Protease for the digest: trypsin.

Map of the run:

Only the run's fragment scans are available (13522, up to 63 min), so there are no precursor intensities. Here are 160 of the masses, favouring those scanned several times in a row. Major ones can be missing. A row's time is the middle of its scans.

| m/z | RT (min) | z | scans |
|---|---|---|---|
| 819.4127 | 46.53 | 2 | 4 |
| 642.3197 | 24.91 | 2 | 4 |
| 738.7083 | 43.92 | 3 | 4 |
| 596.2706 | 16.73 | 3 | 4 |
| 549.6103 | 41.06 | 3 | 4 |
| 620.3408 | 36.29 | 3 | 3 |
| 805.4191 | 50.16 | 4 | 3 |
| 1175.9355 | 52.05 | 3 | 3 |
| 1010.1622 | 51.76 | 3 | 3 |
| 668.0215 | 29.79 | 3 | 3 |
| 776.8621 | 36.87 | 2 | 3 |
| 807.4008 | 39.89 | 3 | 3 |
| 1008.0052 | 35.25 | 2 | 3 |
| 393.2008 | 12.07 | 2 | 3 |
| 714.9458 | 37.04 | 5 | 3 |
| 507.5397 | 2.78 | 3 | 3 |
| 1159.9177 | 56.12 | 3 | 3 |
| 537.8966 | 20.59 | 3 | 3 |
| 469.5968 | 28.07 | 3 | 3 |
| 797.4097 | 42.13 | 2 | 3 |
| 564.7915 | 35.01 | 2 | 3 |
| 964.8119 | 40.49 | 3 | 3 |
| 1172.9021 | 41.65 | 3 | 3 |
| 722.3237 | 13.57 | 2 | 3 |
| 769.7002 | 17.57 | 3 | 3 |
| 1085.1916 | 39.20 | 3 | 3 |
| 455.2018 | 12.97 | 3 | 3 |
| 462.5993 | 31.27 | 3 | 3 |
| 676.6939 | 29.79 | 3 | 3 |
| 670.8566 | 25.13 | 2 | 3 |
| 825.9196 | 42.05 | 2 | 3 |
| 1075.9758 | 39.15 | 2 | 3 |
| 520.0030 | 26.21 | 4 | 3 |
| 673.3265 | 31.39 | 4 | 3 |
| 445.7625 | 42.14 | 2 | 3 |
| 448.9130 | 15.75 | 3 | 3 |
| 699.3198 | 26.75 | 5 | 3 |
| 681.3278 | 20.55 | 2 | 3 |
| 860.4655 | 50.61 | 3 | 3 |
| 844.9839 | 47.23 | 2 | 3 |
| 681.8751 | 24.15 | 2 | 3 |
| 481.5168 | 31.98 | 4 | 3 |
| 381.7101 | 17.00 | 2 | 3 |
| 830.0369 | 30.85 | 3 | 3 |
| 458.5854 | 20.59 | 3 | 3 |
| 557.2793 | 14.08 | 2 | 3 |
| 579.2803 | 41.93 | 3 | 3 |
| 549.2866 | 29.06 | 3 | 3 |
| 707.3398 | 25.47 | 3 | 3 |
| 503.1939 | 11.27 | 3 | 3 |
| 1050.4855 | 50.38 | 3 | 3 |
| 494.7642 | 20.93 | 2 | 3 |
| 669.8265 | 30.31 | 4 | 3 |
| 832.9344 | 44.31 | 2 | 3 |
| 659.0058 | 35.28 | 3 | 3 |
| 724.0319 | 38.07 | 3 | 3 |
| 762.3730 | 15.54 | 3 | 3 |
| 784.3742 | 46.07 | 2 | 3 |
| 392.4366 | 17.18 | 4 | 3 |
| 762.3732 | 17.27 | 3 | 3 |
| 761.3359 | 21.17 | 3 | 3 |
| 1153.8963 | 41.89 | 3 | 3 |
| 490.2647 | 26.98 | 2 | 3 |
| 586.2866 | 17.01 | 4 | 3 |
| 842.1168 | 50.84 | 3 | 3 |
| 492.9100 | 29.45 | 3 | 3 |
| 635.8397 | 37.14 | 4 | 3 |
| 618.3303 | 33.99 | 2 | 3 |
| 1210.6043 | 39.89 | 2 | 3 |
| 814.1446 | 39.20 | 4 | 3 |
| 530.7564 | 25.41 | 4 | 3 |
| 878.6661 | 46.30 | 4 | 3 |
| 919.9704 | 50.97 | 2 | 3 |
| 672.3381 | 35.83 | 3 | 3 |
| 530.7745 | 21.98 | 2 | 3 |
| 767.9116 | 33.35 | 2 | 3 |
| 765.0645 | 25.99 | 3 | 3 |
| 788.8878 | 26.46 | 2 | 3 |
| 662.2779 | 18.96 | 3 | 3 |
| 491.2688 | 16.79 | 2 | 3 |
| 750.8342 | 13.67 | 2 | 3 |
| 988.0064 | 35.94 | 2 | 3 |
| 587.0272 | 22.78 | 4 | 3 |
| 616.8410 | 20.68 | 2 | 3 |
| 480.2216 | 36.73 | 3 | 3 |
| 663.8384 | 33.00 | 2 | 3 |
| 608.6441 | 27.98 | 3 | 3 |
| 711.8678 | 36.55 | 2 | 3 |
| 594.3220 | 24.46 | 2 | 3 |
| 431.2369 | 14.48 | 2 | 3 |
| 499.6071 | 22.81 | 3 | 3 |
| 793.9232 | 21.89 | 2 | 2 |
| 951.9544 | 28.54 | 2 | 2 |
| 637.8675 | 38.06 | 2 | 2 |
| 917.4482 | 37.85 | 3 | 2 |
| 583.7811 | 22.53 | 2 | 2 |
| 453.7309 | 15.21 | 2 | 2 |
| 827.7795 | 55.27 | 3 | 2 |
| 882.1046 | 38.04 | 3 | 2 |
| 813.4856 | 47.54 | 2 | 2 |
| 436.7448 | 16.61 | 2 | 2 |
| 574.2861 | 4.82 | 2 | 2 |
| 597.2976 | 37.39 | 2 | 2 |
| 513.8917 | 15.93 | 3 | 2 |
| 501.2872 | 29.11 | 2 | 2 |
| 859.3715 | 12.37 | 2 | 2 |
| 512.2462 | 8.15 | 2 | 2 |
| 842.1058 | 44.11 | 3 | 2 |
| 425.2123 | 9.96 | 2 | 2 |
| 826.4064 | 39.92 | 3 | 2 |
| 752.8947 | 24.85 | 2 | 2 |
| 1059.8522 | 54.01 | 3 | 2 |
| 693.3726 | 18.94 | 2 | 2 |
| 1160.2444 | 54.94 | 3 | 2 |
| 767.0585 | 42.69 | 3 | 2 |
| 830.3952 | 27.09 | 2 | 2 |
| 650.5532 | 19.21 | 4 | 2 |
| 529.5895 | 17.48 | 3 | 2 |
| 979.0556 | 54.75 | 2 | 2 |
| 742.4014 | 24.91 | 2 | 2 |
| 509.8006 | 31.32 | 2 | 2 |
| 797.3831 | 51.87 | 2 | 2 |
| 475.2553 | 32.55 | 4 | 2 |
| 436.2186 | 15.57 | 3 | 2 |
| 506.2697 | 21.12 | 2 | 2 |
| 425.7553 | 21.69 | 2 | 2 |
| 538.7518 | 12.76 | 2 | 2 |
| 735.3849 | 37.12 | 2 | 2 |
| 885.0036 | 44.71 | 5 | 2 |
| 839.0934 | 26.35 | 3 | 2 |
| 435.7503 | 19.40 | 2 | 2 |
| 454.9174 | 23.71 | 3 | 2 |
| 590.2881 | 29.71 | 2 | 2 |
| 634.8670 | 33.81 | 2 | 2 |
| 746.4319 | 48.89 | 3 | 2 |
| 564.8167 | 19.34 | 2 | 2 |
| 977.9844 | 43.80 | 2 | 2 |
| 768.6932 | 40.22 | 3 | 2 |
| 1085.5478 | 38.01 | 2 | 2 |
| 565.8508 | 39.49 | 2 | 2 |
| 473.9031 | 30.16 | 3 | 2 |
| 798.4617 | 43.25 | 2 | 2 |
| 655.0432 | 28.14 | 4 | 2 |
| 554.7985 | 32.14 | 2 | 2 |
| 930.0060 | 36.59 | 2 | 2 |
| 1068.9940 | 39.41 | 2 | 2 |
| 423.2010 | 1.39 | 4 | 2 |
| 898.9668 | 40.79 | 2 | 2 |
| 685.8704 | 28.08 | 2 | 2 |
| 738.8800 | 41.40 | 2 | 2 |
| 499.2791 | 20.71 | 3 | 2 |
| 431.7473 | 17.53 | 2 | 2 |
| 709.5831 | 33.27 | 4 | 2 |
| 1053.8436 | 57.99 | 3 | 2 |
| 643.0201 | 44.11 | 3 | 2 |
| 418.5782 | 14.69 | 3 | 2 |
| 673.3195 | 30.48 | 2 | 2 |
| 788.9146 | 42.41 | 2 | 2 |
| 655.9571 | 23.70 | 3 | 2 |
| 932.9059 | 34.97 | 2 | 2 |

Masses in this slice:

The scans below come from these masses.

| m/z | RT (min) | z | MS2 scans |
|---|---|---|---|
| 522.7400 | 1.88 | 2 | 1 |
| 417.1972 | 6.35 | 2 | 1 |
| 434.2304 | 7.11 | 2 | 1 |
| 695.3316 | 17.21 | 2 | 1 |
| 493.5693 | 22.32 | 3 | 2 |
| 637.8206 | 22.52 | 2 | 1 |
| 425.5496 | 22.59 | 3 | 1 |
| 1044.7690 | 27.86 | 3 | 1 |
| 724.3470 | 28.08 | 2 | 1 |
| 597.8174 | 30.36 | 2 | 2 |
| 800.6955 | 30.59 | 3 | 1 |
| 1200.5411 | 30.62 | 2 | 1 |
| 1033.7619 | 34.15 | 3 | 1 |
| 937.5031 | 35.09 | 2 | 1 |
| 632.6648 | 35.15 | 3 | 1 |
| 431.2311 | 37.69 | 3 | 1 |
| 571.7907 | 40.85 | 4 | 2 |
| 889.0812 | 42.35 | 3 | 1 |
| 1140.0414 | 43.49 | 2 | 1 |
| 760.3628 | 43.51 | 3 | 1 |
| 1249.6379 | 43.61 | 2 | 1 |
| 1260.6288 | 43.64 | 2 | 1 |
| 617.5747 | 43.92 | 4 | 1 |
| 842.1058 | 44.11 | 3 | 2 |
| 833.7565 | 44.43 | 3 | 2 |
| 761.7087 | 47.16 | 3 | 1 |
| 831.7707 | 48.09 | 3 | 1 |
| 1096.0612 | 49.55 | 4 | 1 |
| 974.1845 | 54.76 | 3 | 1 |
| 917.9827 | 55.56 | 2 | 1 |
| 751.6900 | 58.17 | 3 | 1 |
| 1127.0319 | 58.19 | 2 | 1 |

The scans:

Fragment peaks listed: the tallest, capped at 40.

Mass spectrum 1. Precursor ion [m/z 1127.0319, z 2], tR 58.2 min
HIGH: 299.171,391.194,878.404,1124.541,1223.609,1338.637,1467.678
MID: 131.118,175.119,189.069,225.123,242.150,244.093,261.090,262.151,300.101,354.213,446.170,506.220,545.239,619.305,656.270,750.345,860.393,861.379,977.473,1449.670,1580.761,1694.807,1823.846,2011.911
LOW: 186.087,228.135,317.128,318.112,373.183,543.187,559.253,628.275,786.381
Ranking:
1) LQGMENLEDVFVQMLDESR, probability 0.99
Labelled peaks: {"175.119": "y1", "186.087": "int QG", "189.069": "int GM", "225.123": "b2-NH3", "228.135": "int NL", "242.150": "b2", "244.093": "int EN", "261.090": "int ME", "262.151": "y2", "299.171": "b3", "300.101": "int GME-H2O", "317.128": "int QGM", "318.112": "int GME", "373.183": "y3-H2O", "391.194": "y3", "446.170": "int QGME", "506.220": "y4", "559.253": "b5", "619.305": "y5", "656.270": "b6-NH3", "750.345": "y6", "786.381": "b7", "860.393": "y7-H2O", "861.379": "y7-NH3", "878.404": "y7", "977.473": "y8", "1124.541": "y9", "1223.609": "y10", "1338.637": "y11", "1449.670": "y12-H2O", "1467.678": "y12", "1580.761": "y13", "1694.807": "y14", "1823.846": "y15", "2011.911": "y17"}

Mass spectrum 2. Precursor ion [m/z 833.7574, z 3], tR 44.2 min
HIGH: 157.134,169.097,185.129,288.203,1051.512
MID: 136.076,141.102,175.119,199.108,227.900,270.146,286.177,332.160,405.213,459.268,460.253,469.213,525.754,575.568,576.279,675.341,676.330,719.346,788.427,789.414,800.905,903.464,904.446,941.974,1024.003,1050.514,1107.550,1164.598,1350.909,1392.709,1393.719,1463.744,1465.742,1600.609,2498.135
Ranking:
1) AITPAYPANHADIIFDITDGN[Deamidated]LR, probability 0.98
Labelled peaks: {"136.076": "imm(Y)", "141.102": "int PA-CO", "157.134": "a2", "169.097": "int PA", "175.119": "y1", "185.129": "b2", "199.108": "int TP", "270.146": "int TPA", "286.177": "b3", "288.203": "y2", "332.160": "int PAY", "460.253": "y4", "676.330": "y6", "789.414": "y7", "800.905": "y14 2+", "903.464": "b17-H2O 2+", "904.446": "y8", "941.974": "y17 2+", "1050.514": "y19-NH3 2+", "1051.512": "y9", "1107.550": "b11", "1164.598": "y10", "1392.709": "y12", "1393.719": "y12 13C", "1463.744": "y13"}

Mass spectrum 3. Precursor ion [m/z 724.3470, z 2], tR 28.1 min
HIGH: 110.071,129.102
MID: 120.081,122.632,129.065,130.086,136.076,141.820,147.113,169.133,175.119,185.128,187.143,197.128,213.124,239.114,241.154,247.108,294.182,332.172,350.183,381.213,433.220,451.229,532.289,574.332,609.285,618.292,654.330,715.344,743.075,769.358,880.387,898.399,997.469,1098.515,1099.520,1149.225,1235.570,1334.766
Ranking:
1) [Delta:H(2)C(2)]-VSHTVEDC[Carbamidomethyl]LSFK, probability 0.90
Labelled peaks: {"110.071": "imm(H)", "120.081": "imm(F)", "129.102": "y1-H2O", "130.086": "y1-NH3", "147.113": "y1", "185.128": "a2", "213.124": "b2", "239.114": "int HT", "294.182": "y2", "332.172": "b3-H2O", "350.183": "b3", "381.213": "y3", "433.220": "b4-H2O", "451.229": "b4", "532.289": "b5-H2O", "609.285": "y10-H2O 2+", "618.292": "y10 2+", "654.330": "y5", "715.344": "parent-H2O 2+", "769.358": "y6", "880.387": "y7-H2O", "898.399": "y7", "997.469": "y8", "1098.515": "y9", "1099.520": "y9 13C", "1235.570": "y10"}

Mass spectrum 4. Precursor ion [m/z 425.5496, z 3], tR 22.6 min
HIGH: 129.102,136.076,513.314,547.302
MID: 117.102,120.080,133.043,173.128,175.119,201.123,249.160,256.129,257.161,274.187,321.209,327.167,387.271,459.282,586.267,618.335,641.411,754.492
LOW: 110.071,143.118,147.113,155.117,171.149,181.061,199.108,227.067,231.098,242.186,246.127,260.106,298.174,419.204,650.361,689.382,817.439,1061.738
Ranking:
1) VC[Carbamidomethyl]PTGAAAC[Carbamidomethyl]LVR, probability 0.99
Labelled peaks: {"133.043": "imm(C(cam))", "175.119": "y1", "256.129": "int PTG", "257.161": "y2-NH3", "260.106": "b2", "274.187": "y2", "327.167": "int PTGA", "387.271": "y3", "547.302": "y4", "586.267": "b6", "618.335": "y5", "689.382": "y6", "817.439": "y8"}

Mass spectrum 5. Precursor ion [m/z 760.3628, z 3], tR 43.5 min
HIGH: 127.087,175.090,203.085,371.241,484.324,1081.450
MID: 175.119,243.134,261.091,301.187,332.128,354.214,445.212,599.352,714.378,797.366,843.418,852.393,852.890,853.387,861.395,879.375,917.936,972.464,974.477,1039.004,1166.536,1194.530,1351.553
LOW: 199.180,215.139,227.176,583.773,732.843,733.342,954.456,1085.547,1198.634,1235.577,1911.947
Ranking:
1) AMELLQEEDLIEEDDIPVR with a sodium ion in place of a proton (+21.982 Da) (unlocalised), probability 0.90
Labelled peaks: {"175.090": "a2", "175.119": "y1", "199.180": "int LL-CO", "203.085": "b2", "215.139": "int EL-CO", "227.176": "int LL", "243.134": "int EL", "261.091": "int ME", "332.128": "b3", "354.214": "y3-NH3", "371.241": "y3", "445.212": "b4", "484.324": "y4", "599.352": "y5", "714.378": "y6", "732.843": "y12 2+", "733.342": "y12 2+ 13C", "797.366": "y13 2+", "843.418": "y7", "852.393": "y14-H2O 2+", "852.890": "y14-NH3 2+", "853.387": "y14-NH3 2+ 13C", "861.395": "y14 2+", "917.936": "y15 2+", "954.456": "y8-H2O", "972.464": "y8", "974.477": "y16 2+", "1039.004": "y17 2+", "1081.450": "b9", "1085.547": "y9", "1166.536": "a10", "1194.530": "b10", "1198.634": "y10"}

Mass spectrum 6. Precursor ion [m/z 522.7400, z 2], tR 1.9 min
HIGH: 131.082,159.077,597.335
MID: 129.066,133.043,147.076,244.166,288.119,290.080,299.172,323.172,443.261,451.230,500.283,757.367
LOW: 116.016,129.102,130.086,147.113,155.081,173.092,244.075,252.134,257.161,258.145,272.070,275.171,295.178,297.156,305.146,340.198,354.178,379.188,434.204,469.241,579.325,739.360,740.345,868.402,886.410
Ranking:
1) SAEC[Carbamidomethyl]PGPAQK, probability 0.90
Labelled peaks: {"129.102": "y1-H2O", "130.086": "y1-NH3", "131.082": "a2", "133.043": "imm(C(cam))", "147.113": "y1", "155.081": "int PG", "159.077": "b2", "252.134": "int PGP", "257.161": "y2-H2O", "258.145": "y2-NH3", "272.070": "int EC[Carbamidomethyl]-H2O", "275.171": "y2", "288.119": "b3", "290.080": "int EC[Carbamidomethyl]", "297.156": "int PAQ", "299.172": "y6 2+", "323.172": "int PGPA", "354.178": "int GPAQ", "379.188": "y7 2+", "443.261": "y4", "451.230": "int PGPAQ", "500.283": "y5", "597.335": "y6", "740.345": "y7-NH3", "757.367": "y7", "868.402": "y8-H2O", "886.410": "y8"}

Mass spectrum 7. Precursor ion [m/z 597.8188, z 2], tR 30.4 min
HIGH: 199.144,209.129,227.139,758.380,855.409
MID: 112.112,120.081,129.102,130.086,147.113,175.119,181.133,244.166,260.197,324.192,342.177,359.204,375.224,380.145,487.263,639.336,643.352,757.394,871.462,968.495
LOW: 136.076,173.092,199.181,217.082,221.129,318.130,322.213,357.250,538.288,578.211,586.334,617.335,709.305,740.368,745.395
Ranking:
1) [Delta:H(2)C(2)]-LSISETYDLK, probability 0.85
Labelled peaks: {"112.112": "a1", "129.102": "y1-H2O", "130.086": "y1-NH3", "136.076": "imm(Y)", "147.113": "y1", "199.144": "a2", "209.129": "b2-H2O", "217.082": "int SE", "227.139": "b2", "260.197": "y2", "318.130": "int SET", "322.213": "b3-H2O", "375.224": "y3", "380.145": "int TYD", "538.288": "y4", "639.336": "y5", "855.409": "y7", "968.495": "y8"}

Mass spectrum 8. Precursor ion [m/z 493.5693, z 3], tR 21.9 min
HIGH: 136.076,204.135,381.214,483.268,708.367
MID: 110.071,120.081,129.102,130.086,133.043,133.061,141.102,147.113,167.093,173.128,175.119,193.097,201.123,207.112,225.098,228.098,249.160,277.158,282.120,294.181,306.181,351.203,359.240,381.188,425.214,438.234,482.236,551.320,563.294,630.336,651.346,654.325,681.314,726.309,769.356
Relative to scan 3, this peptide measures about 31.01 Da heavier. The peaks in common include scan 3's y1, y2, y3, y5 and y6. Moved by the same mass: scan 3's b3 to 381.188, b4 to 482.236.
Ranking:
1) [Carbamidomethyl]-VSHTVEDC[Carbamidomethyl]LSFK, probability 0.50
2) VSH[Carbamidomethyl]TVEDC[Carbamidomethyl]LSFK, probability 0.25
These differ only in where the modification sits.
Labelled peaks (first sequence): {"110.071": "imm(H)", "120.081": "imm(F)", "129.102": "a1", "130.086": "y1-NH3", "133.043": "imm(C(cam))", "147.113": "y1", "277.158": "y2-NH3", "294.181": "y2", "381.188": "b3", "381.214": "y3", "425.214": "int SHTV", "482.236": "b4", "563.294": "b5-H2O", "654.325": "y5", "769.356": "y6"}

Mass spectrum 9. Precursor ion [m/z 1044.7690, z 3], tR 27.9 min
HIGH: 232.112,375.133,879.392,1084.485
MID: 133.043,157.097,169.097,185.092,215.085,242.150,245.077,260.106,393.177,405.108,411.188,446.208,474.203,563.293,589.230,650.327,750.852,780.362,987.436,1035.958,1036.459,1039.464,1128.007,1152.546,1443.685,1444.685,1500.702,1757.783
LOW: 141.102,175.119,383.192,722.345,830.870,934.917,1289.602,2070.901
Ranking: none found

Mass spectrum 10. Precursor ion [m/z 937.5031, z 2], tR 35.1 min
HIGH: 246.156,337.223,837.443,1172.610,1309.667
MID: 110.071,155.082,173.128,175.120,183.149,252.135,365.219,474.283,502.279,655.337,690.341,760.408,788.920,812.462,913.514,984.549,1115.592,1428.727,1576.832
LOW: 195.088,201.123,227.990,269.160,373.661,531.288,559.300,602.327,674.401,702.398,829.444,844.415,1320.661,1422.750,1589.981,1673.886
Ranking:
1) SLPGPIHGMATPLAGIDAR, probability 0.99
Labelled peaks: {"110.071": "imm(H)", "155.082": "int PG", "173.128": "a2", "175.120": "y1", "195.088": "int HG", "201.123": "b2", "246.156": "y2", "252.135": "int PGP", "365.219": "int LPGP", "502.279": "int PGPIH", "531.288": "y5", "559.300": "int PGPIHG", "602.327": "y6", "655.337": "y13 2+", "674.401": "a7", "702.398": "b7", "760.408": "y15 2+", "788.920": "y16 2+", "812.462": "y8", "837.443": "y17 2+", "913.514": "y9", "984.549": "y10", "1115.592": "y11", "1172.610": "y12", "1309.667": "y13", "1422.750": "y14", "1576.832": "y16", "1673.886": "y17"}

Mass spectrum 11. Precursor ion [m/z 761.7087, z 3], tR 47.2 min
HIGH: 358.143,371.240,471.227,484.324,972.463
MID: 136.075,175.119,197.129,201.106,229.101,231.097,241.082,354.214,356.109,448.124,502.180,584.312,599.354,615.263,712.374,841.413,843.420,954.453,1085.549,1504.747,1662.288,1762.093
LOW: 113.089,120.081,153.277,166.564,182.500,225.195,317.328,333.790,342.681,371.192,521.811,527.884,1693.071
Relative to scan 5, this peptide measures about 4.04 Da heavier. Shared peaks include scan 5's y1, y3, y4, y5, y7, y8 and y9.
Ranking:
1) [Delta:H(2)C(2)]-AMELLQEEDLIEEDDIPVR, probability 0.90
Labelled peaks: {"175.119": "y1", "197.129": "int PV", "201.106": "a2", "229.101": "b2", "354.214": "y3-NH3", "358.143": "b3", "371.192": "int LQE", "371.240": "y3", "471.227": "b4", "484.324": "y4", "502.180": "int QEED", "584.312": "b5", "599.354": "y5", "712.374": "b6", "841.413": "b7", "843.420": "y7", "954.453": "y8-H2O", "972.463": "y8", "1085.549": "y9"}

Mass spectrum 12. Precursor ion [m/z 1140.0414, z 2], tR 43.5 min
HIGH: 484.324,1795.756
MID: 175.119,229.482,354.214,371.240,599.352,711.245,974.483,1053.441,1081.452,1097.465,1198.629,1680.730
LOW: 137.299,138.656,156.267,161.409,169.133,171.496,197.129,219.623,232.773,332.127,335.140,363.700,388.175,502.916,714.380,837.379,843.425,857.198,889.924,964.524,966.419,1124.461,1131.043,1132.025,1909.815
Same neutral mass as scan 5, in a different charge state and at about the same time. A modification may sit on another residue here, which would move the fragments between the two sites. Shared peaks include scan 5's y1, y3, y4, y5, y6, y7, y10 and y16 2+.
Ranking:
1) AMELLQEEDLIEEDDIPVR, carrying a sodium ion in place of a proton (+21.982 Da) at an undetermined site, probability 0.90
Labelled peaks: {"169.133": "int PV-CO", "175.119": "y1", "197.129": "int PV", "332.127": "b3", "354.214": "y3-NH3", "371.240": "y3", "484.324": "y4", "599.352": "y5", "714.380": "y6", "837.379": "b7", "843.425": "y7", "966.419": "b8", "974.483": "y16 2+", "1081.452": "b9", "1131.043": "parent-H2O 2+", "1198.629": "y10", "1680.730": "b14", "1795.756": "b15"}

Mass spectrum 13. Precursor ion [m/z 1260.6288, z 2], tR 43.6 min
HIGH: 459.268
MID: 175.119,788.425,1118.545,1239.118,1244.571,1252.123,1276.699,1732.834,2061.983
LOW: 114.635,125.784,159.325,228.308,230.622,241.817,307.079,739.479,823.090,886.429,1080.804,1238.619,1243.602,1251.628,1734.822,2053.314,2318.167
Ranking:
1) AITPAYPANHADIIFDITDGNLR and a sodium ion in place of a proton (+21.982 Da), position not fixed by the fragments, probability 0.40
Labelled peaks: {"175.119": "y1", "459.268": "y4", "788.425": "y7", "886.429": "y8-NH3", "1244.571": "b12", "1251.628": "parent-H2O 2+", "1252.123": "parent-NH3 2+", "1276.699": "y11", "1732.834": "b16", "2061.983": "b19"}

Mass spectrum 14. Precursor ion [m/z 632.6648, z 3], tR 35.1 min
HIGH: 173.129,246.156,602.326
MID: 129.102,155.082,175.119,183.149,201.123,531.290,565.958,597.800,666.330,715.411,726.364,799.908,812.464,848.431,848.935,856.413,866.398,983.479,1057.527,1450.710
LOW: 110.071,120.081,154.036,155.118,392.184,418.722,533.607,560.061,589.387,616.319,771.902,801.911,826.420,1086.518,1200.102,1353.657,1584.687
Ranking: no reliable match

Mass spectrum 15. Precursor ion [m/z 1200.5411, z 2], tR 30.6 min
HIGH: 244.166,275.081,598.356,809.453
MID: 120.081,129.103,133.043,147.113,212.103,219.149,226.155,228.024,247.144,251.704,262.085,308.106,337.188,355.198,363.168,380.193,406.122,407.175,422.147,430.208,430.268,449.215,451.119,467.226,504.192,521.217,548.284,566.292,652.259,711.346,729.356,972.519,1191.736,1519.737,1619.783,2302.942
Ranking:
1) VFC[Carbamidomethyl]NMETGETC[Carbamidomethyl]VYPNPASVPK, probability 0.99
Labelled peaks: {"120.081": "imm(F)", "129.103": "y1-H2O", "133.043": "imm(C(cam))", "147.113": "y1", "212.103": "int PN", "219.149": "a2", "226.155": "y2-H2O", "244.166": "y2", "247.144": "b2", "262.085": "int TC[Carbamidomethyl]", "275.081": "int C[Carbamidomethyl]N", "308.106": "int FC[Carbamidomethyl]", "355.198": "int PASV", "380.193": "int PNPA", "406.122": "int C[Carbamidomethyl]NM", "407.175": "b3", "422.147": "int FC[Carbamidomethyl]N", "430.268": "y4", "467.226": "int PNPAS", "504.192": "b4-NH3", "521.217": "b4", "566.292": "int PNPASV", "598.356": "y6", "652.259": "b5", "809.453": "y8", "972.519": "y9", "1619.783": "y15"}

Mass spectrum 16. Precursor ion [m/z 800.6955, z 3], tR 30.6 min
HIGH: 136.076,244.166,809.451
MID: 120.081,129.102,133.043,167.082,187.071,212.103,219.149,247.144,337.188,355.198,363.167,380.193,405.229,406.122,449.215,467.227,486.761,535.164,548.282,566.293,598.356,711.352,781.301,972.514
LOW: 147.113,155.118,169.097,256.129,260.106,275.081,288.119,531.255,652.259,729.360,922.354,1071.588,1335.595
Same neutral mass as scan 15, at another charge and at about the same time. Recurring here: scan 15's b2, b5, y1, y2, y6, y8 and y9.
Ranking:
1) VFC[Carbamidomethyl]NMETGETC[Carbamidomethyl]VYPNPASVPK, probability 0.90
Labelled peaks: {"120.081": "imm(F)", "129.102": "y1-H2O", "133.043": "imm(C(cam))", "136.076": "imm(Y)", "147.113": "y1", "169.097": "int PA", "187.071": "int GE", "212.103": "int PN", "219.149": "a2", "244.166": "y2", "247.144": "b2", "256.129": "int PAS", "260.106": "int C[Carbamidomethyl]V", "275.081": "int C[Carbamidomethyl]N", "288.119": "int ETG", "355.198": "int PASV", "380.193": "int PNPA", "405.229": "y8 2+", "406.122": "int C[Carbamidomethyl]NM", "467.227": "int PNPAS", "486.761": "y9 2+", "535.164": "int C[Carbamidomethyl]NME", "566.293": "int PNPASV", "598.356": "y6", "652.259": "b5", "781.301": "b6", "809.451": "y8", "972.514": "y9", "1071.588": "y10"}

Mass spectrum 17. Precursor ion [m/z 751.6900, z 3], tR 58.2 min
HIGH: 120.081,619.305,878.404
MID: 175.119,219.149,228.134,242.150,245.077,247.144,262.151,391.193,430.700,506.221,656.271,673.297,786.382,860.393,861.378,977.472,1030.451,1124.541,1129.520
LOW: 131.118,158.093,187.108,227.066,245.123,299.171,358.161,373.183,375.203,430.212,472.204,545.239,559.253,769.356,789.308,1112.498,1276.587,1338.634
The same neutral mass as scan 1, at another charge and at about the same time. Shared peaks include scan 1's y2, y3, y4, y5, y7, y8, y9 and y11.
Ranking:
1) LQGMENLEDVFVQMLDESR, probability 0.99
Labelled peaks: {"120.081": "imm(F)", "158.093": "y1-NH3", "175.119": "y1", "219.149": "int VF-CO", "227.066": "int ED-H2O", "228.134": "int NL", "242.150": "b2", "245.077": "int ED", "245.123": "y2-NH3", "247.144": "int VF", "262.151": "y2", "299.171": "b3", "358.161": "int LED", "373.183": "y3-H2O", "375.203": "int FVQ", "391.193": "y3", "430.212": "b4", "430.700": "y7-H2O 2+", "472.204": "int NLED", "506.221": "y4", "559.253": "b5", "619.305": "y5", "656.271": "b6-NH3", "673.297": "b6", "769.356": "b7-NH3", "786.382": "b7", "860.393": "y7-H2O", "861.378": "y7-NH3", "878.404": "y7", "977.472": "y8", "1030.451": "b9", "1112.498": "b10-NH3", "1124.541": "y9", "1129.520": "b10", "1276.587": "b11", "1338.634": "y11"}

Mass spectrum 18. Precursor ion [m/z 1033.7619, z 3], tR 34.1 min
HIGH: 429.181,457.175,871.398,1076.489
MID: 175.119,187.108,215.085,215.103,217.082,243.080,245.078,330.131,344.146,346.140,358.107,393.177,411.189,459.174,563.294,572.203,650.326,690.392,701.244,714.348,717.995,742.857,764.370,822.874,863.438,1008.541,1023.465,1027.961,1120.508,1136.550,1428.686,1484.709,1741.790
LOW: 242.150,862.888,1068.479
Ranking:
1) C[Pyro-carbamidomethyl]VDVDEC[Carbamidomethyl]SPPSEPC[Carbamidomethyl]GPGHLC[Carbamidomethyl]VNSPGSFR, probability 0.75
Labelled peaks: {"175.119": "y1", "187.108": "int VD-CO", "215.085": "a2", "215.103": "int VD", "217.082": "int SE", "243.080": "b2", "245.078": "int DE", "330.131": "int DVD", "344.146": "int VDE", "358.107": "b3", "411.189": "int PPSE", "429.181": "a4", "457.175": "b4", "459.174": "int DVDE", "563.294": "y5", "572.203": "b5", "650.326": "y6", "701.244": "b6", "714.348": "y13 2+", "742.857": "y14 2+", "764.370": "y7", "822.874": "y15 2+", "862.888": "y16-NH3 2+", "863.438": "y8", "871.398": "y16 2+", "1023.465": "y9", "1027.961": "y19 2+", "1076.489": "y20 2+", "1136.550": "y10", "1484.709": "y14", "1741.790": "y16"}

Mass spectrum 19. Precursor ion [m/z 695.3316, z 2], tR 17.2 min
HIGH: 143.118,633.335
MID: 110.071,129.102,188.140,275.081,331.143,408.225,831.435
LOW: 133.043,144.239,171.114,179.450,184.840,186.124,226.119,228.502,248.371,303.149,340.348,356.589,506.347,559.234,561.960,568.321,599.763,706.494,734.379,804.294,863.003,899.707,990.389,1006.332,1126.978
Ranking:
1) [Carbamidomethyl]-LC[Carbamidomethyl]NNPTPQFGGK, probability 0.90
Labelled peaks: {"129.102": "y1-H2O", "133.043": "imm(C(cam))", "143.118": "a1", "171.114": "b1", "186.124": "y2-H2O", "226.119": "int PQ", "275.081": "int C[Carbamidomethyl]N", "303.149": "a2", "331.143": "b2", "408.225": "y4", "559.234": "b4", "633.335": "y6", "734.379": "y7", "831.435": "y8"}

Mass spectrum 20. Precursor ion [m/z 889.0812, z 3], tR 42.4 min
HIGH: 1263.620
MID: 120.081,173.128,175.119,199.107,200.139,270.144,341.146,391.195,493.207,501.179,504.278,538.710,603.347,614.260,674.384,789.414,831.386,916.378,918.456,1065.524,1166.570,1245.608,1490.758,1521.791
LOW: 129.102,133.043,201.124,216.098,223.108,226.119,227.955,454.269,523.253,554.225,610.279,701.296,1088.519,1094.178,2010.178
Ranking:
1) PQDC[Carbamidomethyl]ISTNC[Carbamidomethyl]VNLPTFEDAVLTDR, probability 0.99
Labelled peaks: {"120.081": "imm(F)", "133.043": "imm(C(cam))", "173.128": "int IS-CO", "175.119": "y1", "199.107": "int PT", "201.124": "int IS", "216.098": "int TN", "226.119": "b2", "341.146": "b3", "391.195": "y3", "501.179": "b4", "504.278": "y4", "603.347": "y5", "614.260": "b5", "674.384": "y6", "701.296": "b6", "789.414": "y7", "916.378": "b8", "918.456": "y8", "1065.524": "y9", "1166.570": "y10", "1245.608": "y11-H2O", "1263.620": "y11", "1490.758": "y13"}

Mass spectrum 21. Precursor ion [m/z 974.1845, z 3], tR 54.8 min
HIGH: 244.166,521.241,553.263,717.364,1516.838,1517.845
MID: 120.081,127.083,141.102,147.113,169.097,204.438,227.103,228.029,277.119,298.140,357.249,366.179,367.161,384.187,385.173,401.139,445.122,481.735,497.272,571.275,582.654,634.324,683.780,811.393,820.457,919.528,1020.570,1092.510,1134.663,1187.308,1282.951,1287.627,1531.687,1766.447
Ranking:
1) PEASSVPFFEITVPASQLTVSQFTLPK, probability 0.90
Labelled peaks: {"120.081": "imm(F)", "141.102": "int PA-CO", "147.113": "y1", "169.097": "int PA", "227.103": "b2", "244.166": "y2", "277.119": "int FE", "298.140": "b3", "357.249": "y3", "367.161": "b4-H2O", "384.187": "int PASQ", "385.173": "b4", "497.272": "int PASQL", "521.241": "int PFFE", "553.263": "b6-H2O", "571.275": "b6", "634.324": "int PFFEI", "820.457": "y7", "919.528": "y8", "1020.570": "y9", "1287.627": "b12-H2O", "1516.838": "y14", "1517.845": "y14 13C"}

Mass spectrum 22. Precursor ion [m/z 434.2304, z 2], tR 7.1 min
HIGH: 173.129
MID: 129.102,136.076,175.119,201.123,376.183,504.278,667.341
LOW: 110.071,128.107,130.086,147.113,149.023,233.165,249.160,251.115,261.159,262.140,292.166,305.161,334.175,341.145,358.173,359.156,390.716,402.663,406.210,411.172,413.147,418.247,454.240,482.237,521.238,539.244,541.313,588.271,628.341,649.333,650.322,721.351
Ranking:
1) SLYKNDK, probability 0.99
Labelled peaks: {"129.102": "y1-H2O", "130.086": "y1-NH3", "136.076": "imm(Y)", "147.113": "y1", "173.129": "a2", "201.123": "b2", "262.140": "y2", "292.166": "int YK", "334.175": "y5 2+", "358.173": "y3-H2O", "359.156": "y3-NH3", "376.183": "y3", "390.716": "y6 2+", "406.210": "int YKN", "504.278": "y4", "521.238": "int YKND", "649.333": "y5-H2O", "667.341": "y5", "721.351": "b6"}

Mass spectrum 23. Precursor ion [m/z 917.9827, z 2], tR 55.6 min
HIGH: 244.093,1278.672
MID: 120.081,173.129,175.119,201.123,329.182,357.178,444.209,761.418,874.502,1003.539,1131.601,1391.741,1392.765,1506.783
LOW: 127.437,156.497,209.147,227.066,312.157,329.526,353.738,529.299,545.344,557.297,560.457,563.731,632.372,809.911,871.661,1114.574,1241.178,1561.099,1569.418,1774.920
Ranking:
1) SLQDIFQEIESELKR, probability 0.99
Labelled peaks: {"120.081": "imm(F)", "173.129": "a2", "175.119": "y1", "201.123": "b2", "244.093": "int QD", "312.157": "b3-NH3", "329.182": "b3", "357.178": "int LQD", "444.209": "b4", "529.299": "a5", "545.344": "y4", "557.297": "b5", "632.372": "y5", "761.418": "y6", "874.502": "y7", "1003.539": "y8", "1114.574": "y9-NH3", "1131.601": "y9", "1278.672": "y10", "1391.741": "y11", "1506.783": "y12"}

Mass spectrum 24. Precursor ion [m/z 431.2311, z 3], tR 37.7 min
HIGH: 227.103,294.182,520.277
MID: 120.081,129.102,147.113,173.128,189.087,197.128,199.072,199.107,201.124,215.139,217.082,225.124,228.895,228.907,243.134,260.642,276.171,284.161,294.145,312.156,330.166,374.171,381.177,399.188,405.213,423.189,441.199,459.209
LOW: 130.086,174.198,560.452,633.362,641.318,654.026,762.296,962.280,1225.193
Ranking:
1) ELSELSLPEFK, probability 0.99
Labelled peaks: {"120.081": "imm(F)", "129.102": "y1-H2O", "130.086": "y1-NH3", "147.113": "y1", "173.128": "int LS-CO", "189.087": "int SE-CO", "199.072": "int SE-H2O", "199.107": "int PE-CO", "201.124": "int LS", "215.139": "a2", "217.082": "int SE", "225.124": "b2-H2O", "227.103": "int PE", "243.134": "b2", "260.642": "y4 2+", "276.171": "y2-H2O", "294.182": "y2", "312.156": "b3-H2O", "330.166": "b3", "374.171": "int PEF", "405.213": "y3-H2O", "441.199": "b4-H2O", "459.209": "b4", "520.277": "y4", "633.362": "y5", "641.318": "b6-H2O"}

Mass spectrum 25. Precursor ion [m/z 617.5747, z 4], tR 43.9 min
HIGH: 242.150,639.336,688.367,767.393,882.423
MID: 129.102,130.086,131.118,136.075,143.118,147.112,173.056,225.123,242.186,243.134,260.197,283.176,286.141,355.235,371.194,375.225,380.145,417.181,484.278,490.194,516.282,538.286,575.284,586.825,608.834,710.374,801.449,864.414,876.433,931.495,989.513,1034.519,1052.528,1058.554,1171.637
Ranking:
1) LQLEPGKEYLIMGLDGATYDLK, probability 0.99
Labelled peaks: {"129.102": "y1-H2O", "130.086": "y1-NH3", "136.075": "imm(Y)", "147.112": "y1", "173.056": "int DG", "225.123": "b2-NH3", "242.150": "b2", "242.186": "y2-H2O", "243.134": "int LE", "260.197": "y2", "283.176": "int PGK", "286.141": "int GLD", "355.235": "b3", "371.194": "int QLE", "375.225": "y3", "380.145": "int TYD", "417.181": "int MGLD", "484.278": "b4", "538.286": "y4", "575.284": "int PGKEY", "639.336": "y5", "688.367": "int PGKEYL", "710.374": "y6", "767.393": "y7", "864.414": "y8-H2O", "882.423": "y8", "1034.519": "y10-H2O", "1052.528": "y10", "1058.554": "b9", "1171.637": "b10"}

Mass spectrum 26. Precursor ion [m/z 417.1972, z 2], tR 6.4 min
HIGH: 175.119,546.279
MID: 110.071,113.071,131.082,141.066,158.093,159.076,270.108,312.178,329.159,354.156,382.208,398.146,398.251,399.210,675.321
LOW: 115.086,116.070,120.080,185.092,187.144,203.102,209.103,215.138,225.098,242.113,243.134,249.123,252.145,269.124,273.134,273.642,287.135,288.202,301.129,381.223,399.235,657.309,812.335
Ranking:
1) GTEFSHR, probability 0.99
Labelled peaks: {"110.071": "imm(H)", "120.080": "imm(F)", "131.082": "a2", "141.066": "b2-H2O", "158.093": "y1-NH3", "159.076": "b2", "175.119": "y1", "225.098": "int SH", "270.108": "b3-H2O", "273.642": "y4 2+", "312.178": "y2", "329.159": "y5-H2O 2+", "399.210": "y3", "546.279": "y4", "657.309": "y5-H2O", "675.321": "y5"}

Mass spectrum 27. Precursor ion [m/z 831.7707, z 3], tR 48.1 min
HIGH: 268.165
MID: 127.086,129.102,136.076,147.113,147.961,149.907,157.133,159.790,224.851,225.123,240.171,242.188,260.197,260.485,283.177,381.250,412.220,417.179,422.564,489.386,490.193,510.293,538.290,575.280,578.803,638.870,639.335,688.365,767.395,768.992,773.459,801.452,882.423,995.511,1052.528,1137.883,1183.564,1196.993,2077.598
Compared with scan 25, the neutral mass is about 26.02 Da heavier. The peaks in common include that scan's y1, y2, y4, y5, y7, y8 and y10. Moved by the same mass: scan 25's b2 to 268.165, b3 to 381.250, b4 to 510.293.
Ranking:
1) [Delta:H(2)C(2)]-LQLEPGKEYLIMGLDGATYDLK, probability 0.90
Labelled peaks: {"129.102": "y1-H2O", "136.076": "imm(Y)", "147.113": "y1", "240.171": "a2", "242.188": "y2-H2O", "260.197": "y2", "268.165": "b2", "283.177": "int PGK", "381.250": "b3", "412.220": "int EPGK", "417.179": "int MGLD", "510.293": "b4", "538.290": "y4", "575.280": "int PGKEY", "639.335": "y5", "688.365": "int PGKEYL", "767.395": "y7", "882.423": "y8", "995.511": "y9", "1052.528": "y10", "1183.564": "y11"}

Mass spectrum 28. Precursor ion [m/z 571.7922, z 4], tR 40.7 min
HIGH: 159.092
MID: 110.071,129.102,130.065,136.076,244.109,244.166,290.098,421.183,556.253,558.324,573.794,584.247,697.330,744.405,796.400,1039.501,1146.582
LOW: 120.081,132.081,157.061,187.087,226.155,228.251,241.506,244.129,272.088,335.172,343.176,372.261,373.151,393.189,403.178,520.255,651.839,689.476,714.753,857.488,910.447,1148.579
Ranking:
1) [Delta:H(2)C(2)]-EGAHYLVWGVSSDLWGEKPK, probability 0.90
Labelled peaks: {"110.071": "imm(H)", "129.102": "y1-H2O", "136.076": "imm(Y)", "159.092": "imm(W)", "226.155": "y2-H2O", "244.109": "int WG", "244.129": "int GVS", "244.166": "y2", "272.088": "int SSD-H2O", "290.098": "int SSD", "343.176": "int VWG", "372.261": "y3", "373.151": "int WGE", "393.189": "a4", "421.183": "b4", "520.255": "b9 2+", "556.253": "a5", "558.324": "y5", "573.794": "y10 2+", "584.247": "b5", "651.839": "y12 2+", "697.330": "b6", "744.405": "y6", "796.400": "b7", "857.488": "y7", "1039.501": "b9", "1146.582": "y10"}

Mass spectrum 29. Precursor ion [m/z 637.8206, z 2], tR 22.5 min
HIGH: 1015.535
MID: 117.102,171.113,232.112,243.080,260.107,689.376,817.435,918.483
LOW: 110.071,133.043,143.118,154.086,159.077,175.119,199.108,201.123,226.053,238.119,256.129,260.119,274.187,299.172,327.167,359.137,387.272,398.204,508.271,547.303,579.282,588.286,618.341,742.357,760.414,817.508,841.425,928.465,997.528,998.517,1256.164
Same neutral mass as scan 4, at another charge and at about the same time. Shared peaks include scan 4's b2, y1, y2, y3, y4, y5, y6 and y8.
Ranking:
1) VC[Carbamidomethyl]PTGAAAC[Carbamidomethyl]LVR, probability 0.99
Labelled peaks: {"133.043": "imm(C(cam))", "159.077": "int TG", "171.113": "int PT-CO", "175.119": "y1", "199.108": "int PT", "232.112": "a2", "238.119": "int PTG-H2O", "256.129": "int PTG", "260.107": "b2", "274.187": "y2", "327.167": "int PTGA", "359.137": "int C[Carbamidomethyl]PT", "387.272": "y3", "398.204": "int PTGAA", "508.271": "y10 2+", "547.303": "y4", "579.282": "y11-H2O 2+", "588.286": "y11 2+", "618.341": "y5", "689.376": "y6", "760.414": "y7", "817.435": "y8", "918.483": "y9", "997.528": "y10-H2O", "998.517": "y10-NH3", "1015.535": "y10"}

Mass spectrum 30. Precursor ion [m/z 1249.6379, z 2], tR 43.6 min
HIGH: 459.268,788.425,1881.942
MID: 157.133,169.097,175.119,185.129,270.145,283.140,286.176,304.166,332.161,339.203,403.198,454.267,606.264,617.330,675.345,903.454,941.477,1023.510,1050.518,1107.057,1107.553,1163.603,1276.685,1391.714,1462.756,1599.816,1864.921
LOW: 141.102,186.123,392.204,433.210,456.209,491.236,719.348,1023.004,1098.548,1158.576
Compared with scan 2, this peptide measures about 0.99 Da lighter. Shared peaks include scan 2's b2, b3, b11 and y1. Shifted by that mass: that scan's y4 to 459.268, y6 to 675.345, y7 to 788.425, y8 to 903.454, y9 to 1050.518.
Ranking:
1) AITPAYPANHADIIFDITDGNLR, probability 0.99
Labelled peaks: {"141.102": "int PA-CO", "157.133": "a2", "169.097": "int PA", "175.119": "y1", "185.129": "b2", "270.145": "int TPA", "283.140": "int PAN", "286.176": "b3", "332.161": "int PAY", "403.198": "int AYPA", "433.210": "int TPAY", "454.267": "b5", "459.268": "y4", "491.236": "int PANHA", "606.264": "int PANHAD", "617.330": "b6", "675.345": "y6", "788.425": "y7", "903.454": "y8", "941.477": "y17 2+", "1023.004": "y18 2+", "1023.510": "y18 2+ 13C", "1050.518": "y9", "1098.548": "y20-NH3 2+", "1107.057": "y20 2+", "1107.553": "b11", "1163.603": "y10", "1276.685": "y11", "1391.714": "y12", "1462.756": "y13", "1599.816": "y14", "1864.921": "y17-NH3", "1881.942": "y17"}

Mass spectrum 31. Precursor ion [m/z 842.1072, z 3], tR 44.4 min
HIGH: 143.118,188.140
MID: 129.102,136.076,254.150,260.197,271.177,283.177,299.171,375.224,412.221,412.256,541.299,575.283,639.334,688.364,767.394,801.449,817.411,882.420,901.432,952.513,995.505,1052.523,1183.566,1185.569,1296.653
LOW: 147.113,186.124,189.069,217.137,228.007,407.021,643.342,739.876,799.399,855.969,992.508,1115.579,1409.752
Compared with scan 25, the neutral mass is about 57.03 Da heavier. Recurring here: scan 25's y1, y2, y3, y5, y7, y8 and y10. Moved by the same mass: that scan's b2 to 299.171, b3 to 412.256, b4 to 541.299, b9 to 1115.579.
Ranking:
1) [Carbamidomethyl]-LQLEPGKEYLIMGLDGATYDLK, probability 0.75
Labelled peaks: {"129.102": "y1-H2O", "136.076": "imm(Y)", "143.118": "a1", "147.113": "y1", "186.124": "int GK", "189.069": "int MG", "260.197": "y2", "271.177": "a2", "283.177": "int PGK", "299.171": "b2", "375.224": "y3", "412.221": "int EPGK", "412.256": "b3", "541.299": "b4", "575.283": "int PGKEY", "639.334": "y5", "688.364": "int PGKEYL", "767.394": "y7", "882.420": "y8", "952.513": "b8", "992.508": "y18 2+", "995.505": "y9", "1052.523": "y10", "1115.579": "b9", "1183.566": "y11", "1296.653": "y12"}

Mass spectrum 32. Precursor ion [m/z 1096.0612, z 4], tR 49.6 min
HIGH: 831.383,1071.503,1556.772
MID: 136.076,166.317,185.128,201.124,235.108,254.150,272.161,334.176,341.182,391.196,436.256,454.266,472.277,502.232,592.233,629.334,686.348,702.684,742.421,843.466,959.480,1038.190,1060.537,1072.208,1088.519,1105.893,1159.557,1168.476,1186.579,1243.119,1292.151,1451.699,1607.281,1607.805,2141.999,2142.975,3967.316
Ranking:
1) ALSLSLSYSFVTPLTSMVITKPEGQEQSQVAEKPVEDESR, probability 0.90
Labelled peaks: {"136.076": "imm(Y)", "185.128": "b2", "201.124": "int LS", "235.108": "int SF", "254.150": "b3-H2O", "272.161": "b3", "334.176": "int SFV", "391.196": "y3", "454.266": "b5-H2O", "472.277": "b5", "629.334": "int PLTSMV", "831.383": "y7", "959.480": "y8", "1038.190": "y28 3+", "1071.503": "y19 2+", "1088.519": "y9", "1159.557": "y10", "1292.151": "y23 2+", "1451.699": "y26 2+", "1556.772": "y28 2+", "2141.999": "y19"}

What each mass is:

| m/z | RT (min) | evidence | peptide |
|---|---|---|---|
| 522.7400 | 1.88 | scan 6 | SAEC[Carbamidomethyl]PGPAQK |
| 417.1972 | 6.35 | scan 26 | GTEFSHR |
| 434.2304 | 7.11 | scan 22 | SLYKNDK |
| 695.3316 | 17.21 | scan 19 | [Carbamidomethyl]-LC[Carbamidomethyl]NNPTPQFGGK |
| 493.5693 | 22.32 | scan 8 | [Carbamidomethyl]-VSHTVEDC[Carbamidomethyl]LSFK (uncertain) |
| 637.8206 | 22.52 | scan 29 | VC[Carbamidomethyl]PTGAAAC[Carbamidomethyl]LVR |
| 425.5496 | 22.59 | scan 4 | VC[Carbamidomethyl]PTGAAAC[Carbamidomethyl]LVR |
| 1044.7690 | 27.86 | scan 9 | unknown |
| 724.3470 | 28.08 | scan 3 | [Delta:H(2)C(2)]-VSHTVEDC[Carbamidomethyl]LSFK |
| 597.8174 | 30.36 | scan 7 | [Delta:H(2)C(2)]-LSISETYDLK |
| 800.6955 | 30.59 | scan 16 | VFC[Carbamidomethyl]NMETGETC[Carbamidomethyl]VYPNPASVPK |
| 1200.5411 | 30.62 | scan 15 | VFC[Carbamidomethyl]NMETGETC[Carbamidomethyl]VYPNPASVPK |
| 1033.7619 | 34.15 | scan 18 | C[Pyro-carbamidomethyl]VDVDEC[Carbamidomethyl]SPPSEPC[Carbamidomethyl]GPGHLC[Carbamidomethyl]VNSPGSFR (uncertain) |
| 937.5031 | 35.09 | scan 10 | SLPGPIHGMATPLAGIDAR |
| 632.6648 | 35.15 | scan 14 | unknown |
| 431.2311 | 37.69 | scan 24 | ELSELSLPEFK |
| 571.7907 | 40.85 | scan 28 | [Delta:H(2)C(2)]-EGAHYLVWGVSSDLWGEKPK |
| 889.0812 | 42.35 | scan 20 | PQDC[Carbamidomethyl]ISTNC[Carbamidomethyl]VNLPTFEDAVLTDR |
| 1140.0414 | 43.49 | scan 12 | AMELLQEEDLIEEDDIPVR plus a sodium ion in place of a proton (+21.982 Da), site not determined |
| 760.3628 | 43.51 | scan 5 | AMELLQEEDLIEEDDIPVR, carrying a sodium ion in place of a proton (+21.982 Da) at an undetermined site |
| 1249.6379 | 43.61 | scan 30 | AITPAYPANHADIIFDITDGNLR |
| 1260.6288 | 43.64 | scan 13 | AITPAYPANHADIIFDITDGNLR with a sodium ion in place of a proton (+21.982 Da); the site is not settled (only a guess) |
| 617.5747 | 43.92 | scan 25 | LQLEPGKEYLIMGLDGATYDLK |
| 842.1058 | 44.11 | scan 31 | [Carbamidomethyl]-LQLEPGKEYLIMGLDGATYDLK (uncertain) |
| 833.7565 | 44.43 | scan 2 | AITPAYPANHADIIFDITDGN[Deamidated]LR |
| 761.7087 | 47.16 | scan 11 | [Delta:H(2)C(2)]-AMELLQEEDLIEEDDIPVR |
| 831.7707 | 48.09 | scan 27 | [Delta:H(2)C(2)]-LQLEPGKEYLIMGLDGATYDLK |
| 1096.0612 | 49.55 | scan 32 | ALSLSLSYSFVTPLTSMVITKPEGQEQSQVAEKPVEDESR |
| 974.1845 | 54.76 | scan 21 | PEASSVPFFEITVPASQLTVSQFTLPK |
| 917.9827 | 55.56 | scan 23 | SLQDIFQEIESELKR |
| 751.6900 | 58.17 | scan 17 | LQGMENLEDVFVQMLDESR |
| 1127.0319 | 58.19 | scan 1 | LQGMENLEDVFVQMLDESR |